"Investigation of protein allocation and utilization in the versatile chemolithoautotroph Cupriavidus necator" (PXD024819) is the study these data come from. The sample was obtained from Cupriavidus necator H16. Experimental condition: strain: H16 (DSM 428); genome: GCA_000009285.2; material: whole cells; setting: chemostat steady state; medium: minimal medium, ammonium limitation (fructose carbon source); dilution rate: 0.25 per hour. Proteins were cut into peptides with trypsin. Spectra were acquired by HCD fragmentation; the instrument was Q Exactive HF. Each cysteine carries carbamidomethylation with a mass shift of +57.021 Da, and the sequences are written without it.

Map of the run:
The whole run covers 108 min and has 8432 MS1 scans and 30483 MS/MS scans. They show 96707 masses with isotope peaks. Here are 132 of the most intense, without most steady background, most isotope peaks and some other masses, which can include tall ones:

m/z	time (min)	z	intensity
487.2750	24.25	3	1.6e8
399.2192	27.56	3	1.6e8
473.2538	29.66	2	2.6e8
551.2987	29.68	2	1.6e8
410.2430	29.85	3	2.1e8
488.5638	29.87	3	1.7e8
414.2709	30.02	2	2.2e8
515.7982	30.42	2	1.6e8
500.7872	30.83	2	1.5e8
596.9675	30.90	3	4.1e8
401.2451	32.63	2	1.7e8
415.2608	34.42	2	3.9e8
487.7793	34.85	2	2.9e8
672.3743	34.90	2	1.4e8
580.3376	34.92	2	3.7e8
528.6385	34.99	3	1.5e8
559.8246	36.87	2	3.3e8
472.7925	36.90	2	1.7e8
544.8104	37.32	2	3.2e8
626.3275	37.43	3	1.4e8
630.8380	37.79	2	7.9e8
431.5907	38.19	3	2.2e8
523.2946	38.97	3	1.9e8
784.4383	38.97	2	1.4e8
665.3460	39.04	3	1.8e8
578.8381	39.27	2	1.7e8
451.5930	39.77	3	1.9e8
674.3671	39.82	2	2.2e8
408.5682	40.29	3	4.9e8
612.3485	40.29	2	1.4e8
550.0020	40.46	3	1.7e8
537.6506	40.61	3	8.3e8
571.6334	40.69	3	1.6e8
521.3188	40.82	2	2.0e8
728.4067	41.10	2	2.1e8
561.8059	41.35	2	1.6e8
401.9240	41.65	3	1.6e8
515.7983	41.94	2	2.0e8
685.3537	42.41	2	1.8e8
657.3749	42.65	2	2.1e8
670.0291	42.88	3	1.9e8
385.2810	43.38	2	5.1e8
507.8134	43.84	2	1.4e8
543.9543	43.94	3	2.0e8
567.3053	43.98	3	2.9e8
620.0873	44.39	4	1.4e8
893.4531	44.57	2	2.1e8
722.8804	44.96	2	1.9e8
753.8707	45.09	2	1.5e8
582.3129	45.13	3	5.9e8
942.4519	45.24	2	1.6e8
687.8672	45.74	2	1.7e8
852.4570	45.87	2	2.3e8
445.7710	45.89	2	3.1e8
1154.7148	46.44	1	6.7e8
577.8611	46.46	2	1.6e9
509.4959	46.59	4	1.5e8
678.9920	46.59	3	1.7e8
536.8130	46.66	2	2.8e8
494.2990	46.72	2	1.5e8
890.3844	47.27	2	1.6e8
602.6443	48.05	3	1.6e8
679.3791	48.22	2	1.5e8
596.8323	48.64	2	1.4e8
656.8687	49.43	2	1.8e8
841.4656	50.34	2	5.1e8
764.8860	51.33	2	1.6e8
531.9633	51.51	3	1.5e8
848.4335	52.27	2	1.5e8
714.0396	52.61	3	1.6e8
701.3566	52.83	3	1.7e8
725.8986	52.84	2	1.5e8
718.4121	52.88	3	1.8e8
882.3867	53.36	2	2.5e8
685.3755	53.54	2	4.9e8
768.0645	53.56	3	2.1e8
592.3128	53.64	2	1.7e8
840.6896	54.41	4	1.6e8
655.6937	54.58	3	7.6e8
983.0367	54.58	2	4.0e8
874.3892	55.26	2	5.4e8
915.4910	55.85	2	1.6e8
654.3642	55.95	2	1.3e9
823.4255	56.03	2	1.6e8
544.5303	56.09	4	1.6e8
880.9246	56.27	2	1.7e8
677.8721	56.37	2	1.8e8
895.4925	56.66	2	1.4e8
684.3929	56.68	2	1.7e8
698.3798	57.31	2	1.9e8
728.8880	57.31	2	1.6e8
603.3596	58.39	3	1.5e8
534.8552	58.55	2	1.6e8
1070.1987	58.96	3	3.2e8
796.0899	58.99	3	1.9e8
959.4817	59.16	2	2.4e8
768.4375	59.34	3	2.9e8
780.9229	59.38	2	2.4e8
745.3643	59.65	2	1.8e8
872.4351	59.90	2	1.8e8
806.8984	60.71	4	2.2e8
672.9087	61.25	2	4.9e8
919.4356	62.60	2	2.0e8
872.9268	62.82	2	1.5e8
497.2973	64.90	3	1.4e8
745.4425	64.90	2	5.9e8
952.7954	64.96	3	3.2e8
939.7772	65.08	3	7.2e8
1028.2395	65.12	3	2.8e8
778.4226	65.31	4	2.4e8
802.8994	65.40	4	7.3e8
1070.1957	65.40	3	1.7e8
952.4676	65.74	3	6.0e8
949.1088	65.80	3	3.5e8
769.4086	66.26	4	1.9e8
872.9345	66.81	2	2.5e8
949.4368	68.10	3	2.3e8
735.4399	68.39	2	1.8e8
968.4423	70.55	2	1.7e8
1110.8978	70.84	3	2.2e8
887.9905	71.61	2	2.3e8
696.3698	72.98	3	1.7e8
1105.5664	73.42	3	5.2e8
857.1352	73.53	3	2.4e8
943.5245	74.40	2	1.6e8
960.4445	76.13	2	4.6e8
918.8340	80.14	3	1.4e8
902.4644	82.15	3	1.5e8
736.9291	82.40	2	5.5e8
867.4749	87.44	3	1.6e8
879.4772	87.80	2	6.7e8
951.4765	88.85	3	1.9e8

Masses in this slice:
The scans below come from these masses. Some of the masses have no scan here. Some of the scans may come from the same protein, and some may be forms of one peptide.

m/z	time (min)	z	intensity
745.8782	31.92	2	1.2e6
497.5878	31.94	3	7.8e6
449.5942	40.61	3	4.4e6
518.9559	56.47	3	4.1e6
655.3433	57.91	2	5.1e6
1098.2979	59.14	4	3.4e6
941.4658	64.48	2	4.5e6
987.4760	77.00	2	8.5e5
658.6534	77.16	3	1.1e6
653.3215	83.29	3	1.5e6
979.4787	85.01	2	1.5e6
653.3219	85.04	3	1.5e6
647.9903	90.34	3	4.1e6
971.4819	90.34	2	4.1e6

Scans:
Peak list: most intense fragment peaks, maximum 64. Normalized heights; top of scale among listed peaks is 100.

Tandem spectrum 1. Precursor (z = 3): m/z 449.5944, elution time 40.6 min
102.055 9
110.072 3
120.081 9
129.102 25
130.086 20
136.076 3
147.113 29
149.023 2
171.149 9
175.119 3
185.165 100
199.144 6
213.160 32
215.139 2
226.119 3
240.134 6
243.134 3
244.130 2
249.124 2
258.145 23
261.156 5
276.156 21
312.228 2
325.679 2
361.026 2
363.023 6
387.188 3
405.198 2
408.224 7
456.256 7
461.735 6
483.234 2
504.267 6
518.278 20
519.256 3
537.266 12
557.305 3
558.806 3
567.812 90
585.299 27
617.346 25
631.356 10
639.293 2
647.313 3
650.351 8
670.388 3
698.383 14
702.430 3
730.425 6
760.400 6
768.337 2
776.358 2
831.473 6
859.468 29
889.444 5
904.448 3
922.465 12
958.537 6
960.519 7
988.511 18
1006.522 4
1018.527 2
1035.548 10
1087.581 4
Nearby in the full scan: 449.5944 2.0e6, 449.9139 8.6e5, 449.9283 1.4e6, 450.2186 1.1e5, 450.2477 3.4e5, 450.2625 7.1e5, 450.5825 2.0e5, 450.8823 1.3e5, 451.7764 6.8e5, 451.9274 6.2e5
Peptide candidates:
- LVVLFRDVEEK	0.99
Source protein: Threonine synthase (thrC, Q0K9F9)
Fragment assignments: 102.06 imm(E); 120.08 imm(F); 129.10 y1-H2O; 130.09 y1-NH3; 147.11 y1; 171.15 VV-CO internal; 185.17 a2; 199.14 VV internal; 213.16 b2; 258.15 y2-H2O; 276.16 y2; 312.23 b3; 387.19 y3-H2O; 405.20 y3; 461.74 y7++; 504.27 y4; 518.28 y8++; 558.81 y9-H2O++; 567.81 y9++; 617.35 y10++; 904.45 y7-H2O; 922.47 y7; 1018.53 y8-NH3; 1035.55 y8
Looks chimeric with: ARIDEIIEFNK (3+, m/z 449.91): 261.16 y2; 408.22 y3; 456.26 b4; 537.27 y4; 585.30 b5; 650.35 y5; 698.38 b6; 1087.58 b9

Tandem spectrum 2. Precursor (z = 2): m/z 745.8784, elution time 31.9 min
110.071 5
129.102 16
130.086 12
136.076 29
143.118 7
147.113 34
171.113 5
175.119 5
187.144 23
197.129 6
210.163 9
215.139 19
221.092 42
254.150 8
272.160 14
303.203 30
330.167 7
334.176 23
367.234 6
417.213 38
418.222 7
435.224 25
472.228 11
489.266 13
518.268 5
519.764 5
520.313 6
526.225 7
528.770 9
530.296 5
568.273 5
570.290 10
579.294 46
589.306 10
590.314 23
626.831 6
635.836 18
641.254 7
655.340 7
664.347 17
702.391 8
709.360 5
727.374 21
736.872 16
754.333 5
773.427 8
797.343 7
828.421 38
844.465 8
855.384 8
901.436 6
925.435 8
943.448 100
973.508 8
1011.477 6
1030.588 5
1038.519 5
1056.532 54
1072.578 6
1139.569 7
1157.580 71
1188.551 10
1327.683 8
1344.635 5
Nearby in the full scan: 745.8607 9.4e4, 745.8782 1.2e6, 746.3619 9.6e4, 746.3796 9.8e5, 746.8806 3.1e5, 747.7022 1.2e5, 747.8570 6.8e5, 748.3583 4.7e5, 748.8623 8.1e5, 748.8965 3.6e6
Peptide candidates:
- YGITIDTHTADGVK	0.99
Source protein: Threonine synthase (thrC, Q0K9F9)
Fragment assignments: 110.07 imm(H); 129.10 y1-H2O; 130.09 y1-NH3; 136.08 imm(Y); 143.12 GI-CO internal; 147.11 y1; 171.11 GI internal; 187.14 IT-CO internal; 197.13 IT-H2O internal; 215.14 IT internal; 221.09 b2; 254.15 GIT-H2O internal; 272.16 GIT internal; 303.20 y3; 330.17 TID internal; 334.18 b3; 417.21 b4-H2O; 435.22 b4; 472.23 y9++; 489.27 y5; 519.76 y10-H2O++; 528.77 y10++; 530.30 b5-H2O; 570.29 y11-H2O++; 579.29 y11++; 590.31 y6; 626.83 y12-H2O++; 635.84 y12++; 655.34 y13-H2O++; 664.35 y13++; 709.36 y7-H2O; 727.37 y7; 736.87 precursor-H2O++; 828.42 y8; 901.44 b8; 925.44 y9-H2O; 943.45 y9; 1038.52 y10-H2O; 1056.53 y10; 1139.57 y11-H2O; 1157.58 y11; 1188.55 b11; 1327.68 y13; 1344.64 b13

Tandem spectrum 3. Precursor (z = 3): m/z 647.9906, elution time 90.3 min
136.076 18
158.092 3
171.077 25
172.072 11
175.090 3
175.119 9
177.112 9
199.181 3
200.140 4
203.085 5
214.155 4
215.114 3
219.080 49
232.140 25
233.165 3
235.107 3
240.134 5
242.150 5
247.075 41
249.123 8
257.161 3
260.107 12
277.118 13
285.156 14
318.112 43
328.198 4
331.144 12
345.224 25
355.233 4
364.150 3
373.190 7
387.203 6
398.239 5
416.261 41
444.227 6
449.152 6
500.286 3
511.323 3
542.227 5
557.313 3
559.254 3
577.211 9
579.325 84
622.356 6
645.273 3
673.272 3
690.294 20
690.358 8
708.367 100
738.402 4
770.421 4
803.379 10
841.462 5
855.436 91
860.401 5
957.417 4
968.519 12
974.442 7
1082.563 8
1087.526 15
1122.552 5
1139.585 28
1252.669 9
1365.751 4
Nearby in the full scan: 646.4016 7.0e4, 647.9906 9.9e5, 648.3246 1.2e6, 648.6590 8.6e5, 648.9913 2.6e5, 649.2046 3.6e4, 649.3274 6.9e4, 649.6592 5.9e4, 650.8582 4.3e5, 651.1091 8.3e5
Peptide candidates:
- DMAMQLLGNLFEYALGR	0.99
Source protein: Threonine synthase (thrC, Q0K9F9)
Fragment assignments: 136.08 imm(Y); 158.09 y1-NH3; 172.07 GN internal; 175.09 MA-CO internal; 175.12 y1; 203.09 MA internal; 214.16 QL-CO internal; 215.11 y2-NH3; 219.08 a2; 232.14 y2; 235.11 YA internal; 242.15 QL internal; 247.08 b2; 249.12 FE-CO internal; 260.11 MQ internal; 277.12 FE internal; 285.16 LGN internal; 318.11 b3; 328.20 y3-NH3; 331.14 AMQ internal; 345.22 y3; 355.23 QLL internal; 364.15 EYA internal; 373.19 MQL internal; 398.24 LLGN internal; 416.26 y4; 444.23 AMQL internal; 449.15 b4; 577.21 b5; 579.33 y5; 673.27 b6-NH3; 690.29 b6; 690.36 y6-H2O; 708.37 y6; 738.40 y13-H2O++; 803.38 b7; 855.44 y7; 860.40 b8; 957.42 b9-NH3; 968.52 y8; 974.44 b9; 1082.56 y9; 1087.53 b10; 1122.55 y10-NH3; 1139.59 y10; 1252.67 y11; 1365.75 y12

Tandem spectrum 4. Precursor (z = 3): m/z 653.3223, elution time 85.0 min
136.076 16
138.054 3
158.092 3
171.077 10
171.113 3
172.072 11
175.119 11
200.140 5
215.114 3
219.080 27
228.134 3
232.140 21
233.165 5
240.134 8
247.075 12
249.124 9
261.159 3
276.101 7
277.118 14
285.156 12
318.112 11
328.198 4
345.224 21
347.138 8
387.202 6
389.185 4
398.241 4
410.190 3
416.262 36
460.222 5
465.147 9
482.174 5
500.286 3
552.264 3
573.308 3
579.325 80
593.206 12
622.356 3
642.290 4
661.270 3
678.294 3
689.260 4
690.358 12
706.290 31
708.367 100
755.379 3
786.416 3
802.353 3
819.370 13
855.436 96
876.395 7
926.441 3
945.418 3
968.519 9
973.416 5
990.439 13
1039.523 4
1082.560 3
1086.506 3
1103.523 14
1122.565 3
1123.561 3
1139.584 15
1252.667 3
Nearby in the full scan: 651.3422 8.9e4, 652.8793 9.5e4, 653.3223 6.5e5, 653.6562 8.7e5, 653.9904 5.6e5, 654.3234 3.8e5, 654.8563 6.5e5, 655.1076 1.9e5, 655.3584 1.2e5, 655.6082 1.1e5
Compared with scan 3, this peptide measures about 16.00 Da heavier. The peaks in common include scan 3's y4, y5, y6, y7, y8, y9, y10 and y11. Moved by the same mass: scan 3's b4 to 465.15, b5 to 593.21, b6 to 706.29, b7 to 819.37, b8 to 876.40.
Peptide candidates:
- DMAM[Oxidation]QLLGNLFEYALGR	0.99
Source protein: Threonine synthase (thrC, Q0K9F9)
Fragment assignments: 136.08 imm(Y); 158.09 y1-NH3; 171.11 LG internal; 172.07 GN internal; 175.12 y1; 200.14 NL-CO internal; 215.11 y2-NH3; 219.08 a2; 228.13 NL internal; 232.14 y2; 233.17 LF-CO internal; 247.08 b2; 249.12 FE-CO internal; 261.16 LF internal; 276.10 M[Oxidation]Q internal; 277.12 FE internal; 285.16 LGN internal; 318.11 b3; 328.20 y3-NH3; 345.22 y3; 347.14 AM[Oxidation]Q internal; 389.19 M[Oxidation]QL internal; 398.24 LLGN internal; 416.26 y4; 460.22 AM[Oxidation]QL internal; 465.15 b4; 579.33 y5; 593.21 b5; 642.29 b6-CH4SO; 678.29 a6; 689.26 b6-NH3; 690.36 y6-H2O; 706.29 b6; 708.37 y6; 755.38 b7-CH4SO; 802.35 b7-NH3; 819.37 b7; 855.44 y7; 876.40 b8; 926.44 b9-CH4SO; 968.52 y8; 973.42 b9-NH3; 990.44 b9; 1039.52 b10-CH4SO; 1082.56 y9; 1086.51 b10-NH3; 1103.52 b10; 1122.57 y10-NH3; 1123.56 y10-NH3 iso1; 1139.58 y10; 1252.67 y11

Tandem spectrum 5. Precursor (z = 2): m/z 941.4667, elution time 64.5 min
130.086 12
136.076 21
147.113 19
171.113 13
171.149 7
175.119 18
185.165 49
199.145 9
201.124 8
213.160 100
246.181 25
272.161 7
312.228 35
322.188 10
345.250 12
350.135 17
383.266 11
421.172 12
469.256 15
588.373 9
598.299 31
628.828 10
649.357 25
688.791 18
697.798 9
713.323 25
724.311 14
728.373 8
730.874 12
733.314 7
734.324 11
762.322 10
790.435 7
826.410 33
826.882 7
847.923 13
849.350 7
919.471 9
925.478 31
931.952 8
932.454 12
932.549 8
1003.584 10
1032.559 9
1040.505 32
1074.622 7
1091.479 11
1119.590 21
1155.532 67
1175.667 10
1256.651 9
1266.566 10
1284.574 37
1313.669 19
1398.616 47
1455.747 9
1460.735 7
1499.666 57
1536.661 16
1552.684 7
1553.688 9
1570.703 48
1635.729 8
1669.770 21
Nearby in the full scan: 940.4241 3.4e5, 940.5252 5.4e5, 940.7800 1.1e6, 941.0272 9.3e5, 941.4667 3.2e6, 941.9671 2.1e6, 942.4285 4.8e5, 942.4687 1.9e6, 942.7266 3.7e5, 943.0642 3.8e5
Peptide candidates:
- LVVATNEN[Deamidated]DVLDEFFR	0.99
Source protein: Threonine synthase (thrC, Q0K9F9)
Fragment assignments: 171.11 VA internal; 171.15 VV-CO internal; 175.12 y1; 185.17 a2; 199.15 VV internal; 213.16 b2; 272.16 VAT internal; 312.23 b3; 322.19 y2; 383.27 b4; 469.26 y3; 598.30 y4; 713.32 y5; 826.41 y6; 826.88 y14-NH3++; 925.48 y7; 932.45 precursor-H2O++; 1040.51 y8; 1155.53 y9; 1266.57 y10-H2O; 1284.57 y10; 1398.62 y11; 1499.67 y12; 1552.68 y13-H2O; 1553.69 y13-NH3; 1570.70 y13; 1669.77 y14

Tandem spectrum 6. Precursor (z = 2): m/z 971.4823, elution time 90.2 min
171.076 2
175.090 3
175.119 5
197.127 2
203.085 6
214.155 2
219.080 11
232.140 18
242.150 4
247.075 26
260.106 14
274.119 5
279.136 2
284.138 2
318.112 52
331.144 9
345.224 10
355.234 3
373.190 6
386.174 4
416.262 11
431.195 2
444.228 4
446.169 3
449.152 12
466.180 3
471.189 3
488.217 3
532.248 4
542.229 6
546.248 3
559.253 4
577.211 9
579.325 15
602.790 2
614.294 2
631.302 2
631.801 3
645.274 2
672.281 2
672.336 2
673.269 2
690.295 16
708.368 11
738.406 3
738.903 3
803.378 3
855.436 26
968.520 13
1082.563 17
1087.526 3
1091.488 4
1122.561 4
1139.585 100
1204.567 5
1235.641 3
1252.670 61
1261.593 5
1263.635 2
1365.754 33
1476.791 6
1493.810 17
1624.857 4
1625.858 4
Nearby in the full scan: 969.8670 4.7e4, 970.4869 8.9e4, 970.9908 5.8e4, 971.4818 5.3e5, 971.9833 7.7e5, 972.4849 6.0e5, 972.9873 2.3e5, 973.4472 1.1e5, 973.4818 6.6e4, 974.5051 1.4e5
The same neutral mass as scan 3, at another charge and at about the same time. Shared peaks include scan 3's y5, y6, y7, y8, y9, y10, y11 and y12.
Peptide candidates:
- DMAMQLLGNLFEYALGR	0.99
Source protein: Threonine synthase (thrC, Q0K9F9)
Fragment assignments: 175.09 MA-CO internal; 175.12 y1; 203.09 MA internal; 214.16 QL-CO internal; 219.08 a2; 232.14 y2; 242.15 QL internal; 247.08 b2; 260.11 MQ internal; 318.11 b3; 331.14 AMQ internal; 345.22 y3; 355.23 QLL internal; 373.19 MQL internal; 416.26 y4; 444.23 AMQL internal; 449.15 b4; 577.21 b5; 579.33 y5; 672.28 b6-H2O; 673.27 b6-NH3; 690.30 b6; 708.37 y6; 738.41 y13-H2O++; 738.90 y13-NH3++; 803.38 b7; 855.44 y7; 968.52 y8; 1082.56 y9; 1087.53 b10; 1122.56 y10-NH3; 1139.59 y10; 1235.64 y11-NH3; 1252.67 y11; 1365.75 y12; 1476.79 y13-NH3; 1493.81 y13; 1624.86 y14; 1625.86 y14 iso1

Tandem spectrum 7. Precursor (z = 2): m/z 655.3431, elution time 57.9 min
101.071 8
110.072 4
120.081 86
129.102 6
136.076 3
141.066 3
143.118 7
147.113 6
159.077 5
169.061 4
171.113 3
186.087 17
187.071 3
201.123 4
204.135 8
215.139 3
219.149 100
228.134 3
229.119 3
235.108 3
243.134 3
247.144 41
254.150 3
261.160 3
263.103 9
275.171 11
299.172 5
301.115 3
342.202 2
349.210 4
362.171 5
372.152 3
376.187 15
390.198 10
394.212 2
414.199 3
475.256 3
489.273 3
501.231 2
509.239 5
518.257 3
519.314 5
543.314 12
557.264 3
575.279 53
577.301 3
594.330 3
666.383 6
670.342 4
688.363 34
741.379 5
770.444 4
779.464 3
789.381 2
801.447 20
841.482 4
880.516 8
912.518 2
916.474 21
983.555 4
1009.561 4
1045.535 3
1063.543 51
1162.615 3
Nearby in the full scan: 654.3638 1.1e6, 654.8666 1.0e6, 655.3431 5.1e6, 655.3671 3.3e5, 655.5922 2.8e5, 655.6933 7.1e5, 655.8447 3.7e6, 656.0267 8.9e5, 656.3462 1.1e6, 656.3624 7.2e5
Peptide candidates:
- FVFDLLGQDAGK	0.99
Source protein: Threonine synthase (thrC, Q0K9F9)
Fragment assignments: 101.07 imm(Q); 120.08 imm(F); 129.10 y1-H2O; 143.12 LG-CO internal; 147.11 y1; 159.08 DA-CO internal; 171.11 LG internal; 186.09 GQ internal; 187.07 DA internal; 201.12 DL-CO internal; 204.14 y2; 219.15 a2; 229.12 DL internal; 235.11 FD-CO internal; 247.14 b2; 263.10 FD internal; 275.17 y3; 299.17 LGQ internal; 301.12 GQD internal; 342.20 DLL internal; 362.17 VFD internal; 372.15 GQDA internal; 376.19 FDL internal; 390.20 y4; 394.21 b3; 414.20 LGQD internal; 475.26 VFDL internal; 489.27 FDLL internal; 501.23 y5-NH3; 509.24 b4; 518.26 y5; 557.26 y6-H2O; 575.28 y6; 688.36 y7; 801.45 y8; 916.47 y9; 1045.54 y10-H2O; 1063.54 y10; 1162.62 y11

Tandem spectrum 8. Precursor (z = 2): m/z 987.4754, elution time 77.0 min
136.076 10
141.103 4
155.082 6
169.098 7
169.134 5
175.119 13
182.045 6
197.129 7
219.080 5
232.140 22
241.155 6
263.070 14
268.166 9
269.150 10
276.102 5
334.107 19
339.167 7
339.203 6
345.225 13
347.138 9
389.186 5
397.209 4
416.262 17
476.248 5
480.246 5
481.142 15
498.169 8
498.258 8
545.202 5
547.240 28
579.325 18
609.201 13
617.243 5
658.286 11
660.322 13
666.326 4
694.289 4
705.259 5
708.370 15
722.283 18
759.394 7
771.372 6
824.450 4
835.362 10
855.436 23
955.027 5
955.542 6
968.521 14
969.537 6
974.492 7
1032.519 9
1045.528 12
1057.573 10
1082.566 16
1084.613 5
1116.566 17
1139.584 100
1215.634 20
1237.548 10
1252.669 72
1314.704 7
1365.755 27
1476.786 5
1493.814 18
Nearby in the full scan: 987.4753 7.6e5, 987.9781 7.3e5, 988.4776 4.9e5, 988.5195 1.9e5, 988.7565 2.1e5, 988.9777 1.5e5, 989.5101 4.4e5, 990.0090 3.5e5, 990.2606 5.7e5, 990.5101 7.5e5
Relative to scan 4, the neutral mass is about 15.99 Da heavier. Shared peaks include that scan's y4, y5, y6, y7, y8, y9, y10 and y11. Shifted by that mass: scan 4's b2 to 263.07, b3 to 334.11, b4 to 481.14, b5 to 609.20, b6 to 722.28.
Peptide candidates:
- DM[Oxidation]AM[Oxidation]QLLGNLFEYALGR	0.99
Source protein: Threonine synthase (thrC, Q0K9F9)
Fragment assignments: 136.08 imm(Y); 175.12 y1; 219.08 M[Oxidation]A internal; 232.14 y2; 263.07 b2; 276.10 M[Oxidation]Q internal; 334.11 b3; 345.23 y3; 347.14 AM[Oxidation]Q internal; 389.19 M[Oxidation]QL internal; 416.26 y4; 476.25 y8-NH3++; 481.14 b4; 545.20 b5-CH4SO; 579.33 y5; 609.20 b5; 658.29 b6-CH4SO; 694.29 a6; 705.26 b6-NH3; 708.37 y6; 722.28 b6; 771.37 b7-CH4SO; 835.36 b7; 855.44 y7; 968.52 y8; 1082.57 y9; 1139.58 y10; 1252.67 y11; 1365.76 y12; 1476.79 y13-NH3; 1493.81 y13

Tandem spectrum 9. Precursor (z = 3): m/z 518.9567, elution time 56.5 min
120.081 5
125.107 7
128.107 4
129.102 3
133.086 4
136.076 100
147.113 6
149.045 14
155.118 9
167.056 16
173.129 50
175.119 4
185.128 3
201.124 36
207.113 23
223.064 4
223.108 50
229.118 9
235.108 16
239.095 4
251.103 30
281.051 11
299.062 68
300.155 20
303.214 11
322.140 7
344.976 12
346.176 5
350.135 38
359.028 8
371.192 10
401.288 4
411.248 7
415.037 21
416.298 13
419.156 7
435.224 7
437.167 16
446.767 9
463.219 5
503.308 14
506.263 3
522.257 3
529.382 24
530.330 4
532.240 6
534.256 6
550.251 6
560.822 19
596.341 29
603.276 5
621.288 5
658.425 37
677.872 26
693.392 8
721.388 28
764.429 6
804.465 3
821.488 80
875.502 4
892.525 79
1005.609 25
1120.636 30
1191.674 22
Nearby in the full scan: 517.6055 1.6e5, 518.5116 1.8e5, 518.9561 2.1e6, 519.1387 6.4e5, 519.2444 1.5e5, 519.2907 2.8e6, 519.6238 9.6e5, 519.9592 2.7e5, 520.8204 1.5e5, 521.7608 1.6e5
Peptide candidates:
- LSYADLAYEILRK	0.99
Source protein: Threonine synthase (thrC, Q0K9F9)
Fragment assignments: 129.10 y1-H2O; 136.08 imm(Y); 147.11 y1; 173.13 a2; 185.13 LA internal; 201.12 b2; 207.11 YA-CO internal; 223.11 SY-CO internal; 229.12 DL internal; 235.11 YA internal; 251.10 SY internal; 300.16 ADL internal; 303.21 y2; 322.14 SYA internal; 346.18 b3-H2O; 350.14 YAD internal; 371.19 ADLA internal; 411.25 y6++; 416.30 y3; 435.22 b4; 437.17 SYAD internal; 446.77 y7++; 463.22 YADL internal; 503.31 y8++; 522.26 a5; 529.38 y4; 532.24 b5-H2O; 550.25 b5; 560.82 y9++; 596.34 y10++; 658.43 y5; 677.87 y11++; 721.39 y12++; 804.47 y6-NH3; 821.49 y6; 875.50 y7-NH3; 892.53 y7; 1005.61 y8; 1120.64 y9; 1191.67 y10

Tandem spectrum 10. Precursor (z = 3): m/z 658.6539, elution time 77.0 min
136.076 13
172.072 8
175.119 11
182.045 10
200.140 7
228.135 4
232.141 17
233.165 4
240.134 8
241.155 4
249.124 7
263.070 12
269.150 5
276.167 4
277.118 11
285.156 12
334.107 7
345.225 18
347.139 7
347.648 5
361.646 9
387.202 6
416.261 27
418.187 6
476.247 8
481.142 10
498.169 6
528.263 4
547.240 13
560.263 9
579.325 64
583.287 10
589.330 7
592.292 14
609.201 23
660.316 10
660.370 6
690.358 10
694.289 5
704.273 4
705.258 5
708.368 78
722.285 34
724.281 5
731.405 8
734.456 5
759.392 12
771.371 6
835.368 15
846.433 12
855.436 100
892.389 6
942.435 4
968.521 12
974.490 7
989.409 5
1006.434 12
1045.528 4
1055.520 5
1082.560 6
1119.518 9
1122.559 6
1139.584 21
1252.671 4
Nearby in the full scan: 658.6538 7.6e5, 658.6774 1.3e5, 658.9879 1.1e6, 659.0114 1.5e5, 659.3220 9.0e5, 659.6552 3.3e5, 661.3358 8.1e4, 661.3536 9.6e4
The same neutral mass as scan 8, at another charge and at about the same time. Recurring here: that scan's y4, y5, y6, y7, y8, y9, y10 and y11.
Peptide candidates:
- DM[Oxidation]AM[Oxidation]QLLGNLFEYALGR	0.99
Source protein: Threonine synthase (thrC, Q0K9F9)
Fragment assignments: 136.08 imm(Y); 172.07 GN internal; 175.12 y1; 200.14 NL-CO internal; 228.14 NL internal; 232.14 y2; 249.12 FE-CO internal; 263.07 b2; 277.12 FE internal; 285.16 LGN internal; 334.11 b3; 345.23 y3; 347.14 AM[Oxidation]Q internal; 416.26 y4; 476.25 y8-NH3++; 481.14 b4; 579.33 y5; 609.20 b5; 690.36 y6-H2O; 694.29 a6; 704.27 b6-H2O; 705.26 b6-NH3; 708.37 y6; 722.29 b6; 771.37 b7-CH4SO; 835.37 b7; 855.44 y7; 892.39 b8; 942.44 b9-CH4SO; 968.52 y8; 989.41 b9-NH3; 1006.43 b9; 1055.52 b10-CH4SO; 1082.56 y9; 1119.52 b10; 1122.56 y10-NH3; 1139.58 y10; 1252.67 y11

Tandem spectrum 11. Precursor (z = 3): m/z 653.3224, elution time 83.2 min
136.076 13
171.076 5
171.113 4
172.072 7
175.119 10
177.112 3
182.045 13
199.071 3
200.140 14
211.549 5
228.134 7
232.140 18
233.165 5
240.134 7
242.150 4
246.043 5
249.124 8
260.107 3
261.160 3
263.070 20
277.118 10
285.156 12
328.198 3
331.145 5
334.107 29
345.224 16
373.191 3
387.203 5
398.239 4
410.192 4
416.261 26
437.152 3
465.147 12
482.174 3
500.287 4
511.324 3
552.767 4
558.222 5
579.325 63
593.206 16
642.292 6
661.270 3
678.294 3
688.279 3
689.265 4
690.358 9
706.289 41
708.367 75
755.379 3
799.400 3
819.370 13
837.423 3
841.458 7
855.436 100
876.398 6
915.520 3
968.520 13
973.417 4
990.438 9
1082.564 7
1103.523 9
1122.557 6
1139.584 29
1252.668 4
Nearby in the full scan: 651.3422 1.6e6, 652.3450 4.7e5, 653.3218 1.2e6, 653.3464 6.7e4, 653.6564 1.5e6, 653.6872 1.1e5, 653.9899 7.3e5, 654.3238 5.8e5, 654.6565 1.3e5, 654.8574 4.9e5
The same precursor as scan 4, but 2 min earlier. A modification may sit on another residue here, which would move the fragments between the two sites. Recurring here: scan 4's y4, y5, y6, y7, y8, y9, y10 and y11.
Peptide candidates:
- DM[Oxidation]AMQLLGNLFEYALGR	0.99
Source protein: Threonine synthase (thrC, Q0K9F9)
Fragment assignments: 136.08 imm(Y); 171.11 LG internal; 172.07 GN internal; 175.12 y1; 199.07 b2-CH4SO; 200.14 NL-CO internal; 228.13 NL internal; 232.14 y2; 233.17 LF-CO internal; 242.15 QL internal; 249.12 FE-CO internal; 260.11 MQ internal; 261.16 LF internal; 263.07 b2; 277.12 FE internal; 285.16 LGN internal; 328.20 y3-NH3; 331.15 AMQ internal; 334.11 b3; 345.22 y3; 373.19 MQL internal; 398.24 LLGN internal; 416.26 y4; 437.15 a4; 465.15 b4; 579.33 y5; 593.21 b5; 642.29 b6-CH4SO; 678.29 a6; 688.28 b6-H2O; 689.27 b6-NH3; 690.36 y6-H2O; 706.29 b6; 708.37 y6; 755.38 b7-CH4SO; 819.37 b7; 837.42 y7-H2O; 855.44 y7; 876.40 b8; 968.52 y8; 973.42 b9-NH3; 990.44 b9; 1082.56 y9; 1103.52 b10; 1122.56 y10-NH3; 1139.58 y10; 1252.67 y11

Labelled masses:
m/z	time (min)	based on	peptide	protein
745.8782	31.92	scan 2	YGITIDTHTADGVK	thrC
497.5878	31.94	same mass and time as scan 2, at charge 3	YGITIDTHTADGVK	thrC
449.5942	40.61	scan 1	LVVLFRDVEEK	thrC
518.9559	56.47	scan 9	LSYADLAYEILRK	thrC
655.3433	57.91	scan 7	FVFDLLGQDAGK	thrC
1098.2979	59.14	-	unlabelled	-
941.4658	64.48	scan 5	LVVATNEN[Deamidated]DVLDEFFR	thrC
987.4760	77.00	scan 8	DM[Oxidation]AM[Oxidation]QLLGNLFEYALGR	thrC
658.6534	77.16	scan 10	DM[Oxidation]AM[Oxidation]QLLGNLFEYALGR	thrC
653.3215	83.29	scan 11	DM[Oxidation]AMQLLGNLFEYALGR	thrC
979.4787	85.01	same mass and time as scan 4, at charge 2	DMAM[Oxidation]QLLGNLFEYALGR	thrC
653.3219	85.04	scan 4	DMAM[Oxidation]QLLGNLFEYALGR	thrC
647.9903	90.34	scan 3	DMAMQLLGNLFEYALGR	thrC
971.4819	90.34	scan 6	DMAMQLLGNLFEYALGR	thrC

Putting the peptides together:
- Scans 1, 2, 3, 4, 5, 6, 7, 8, 9, 10 and 11: 6 peptides of Threonine synthase (thrC, Q0K9F9). These scans cover residues 49-61, 125-141, 289-304, 335-357 and 397-410 of its 481 residues.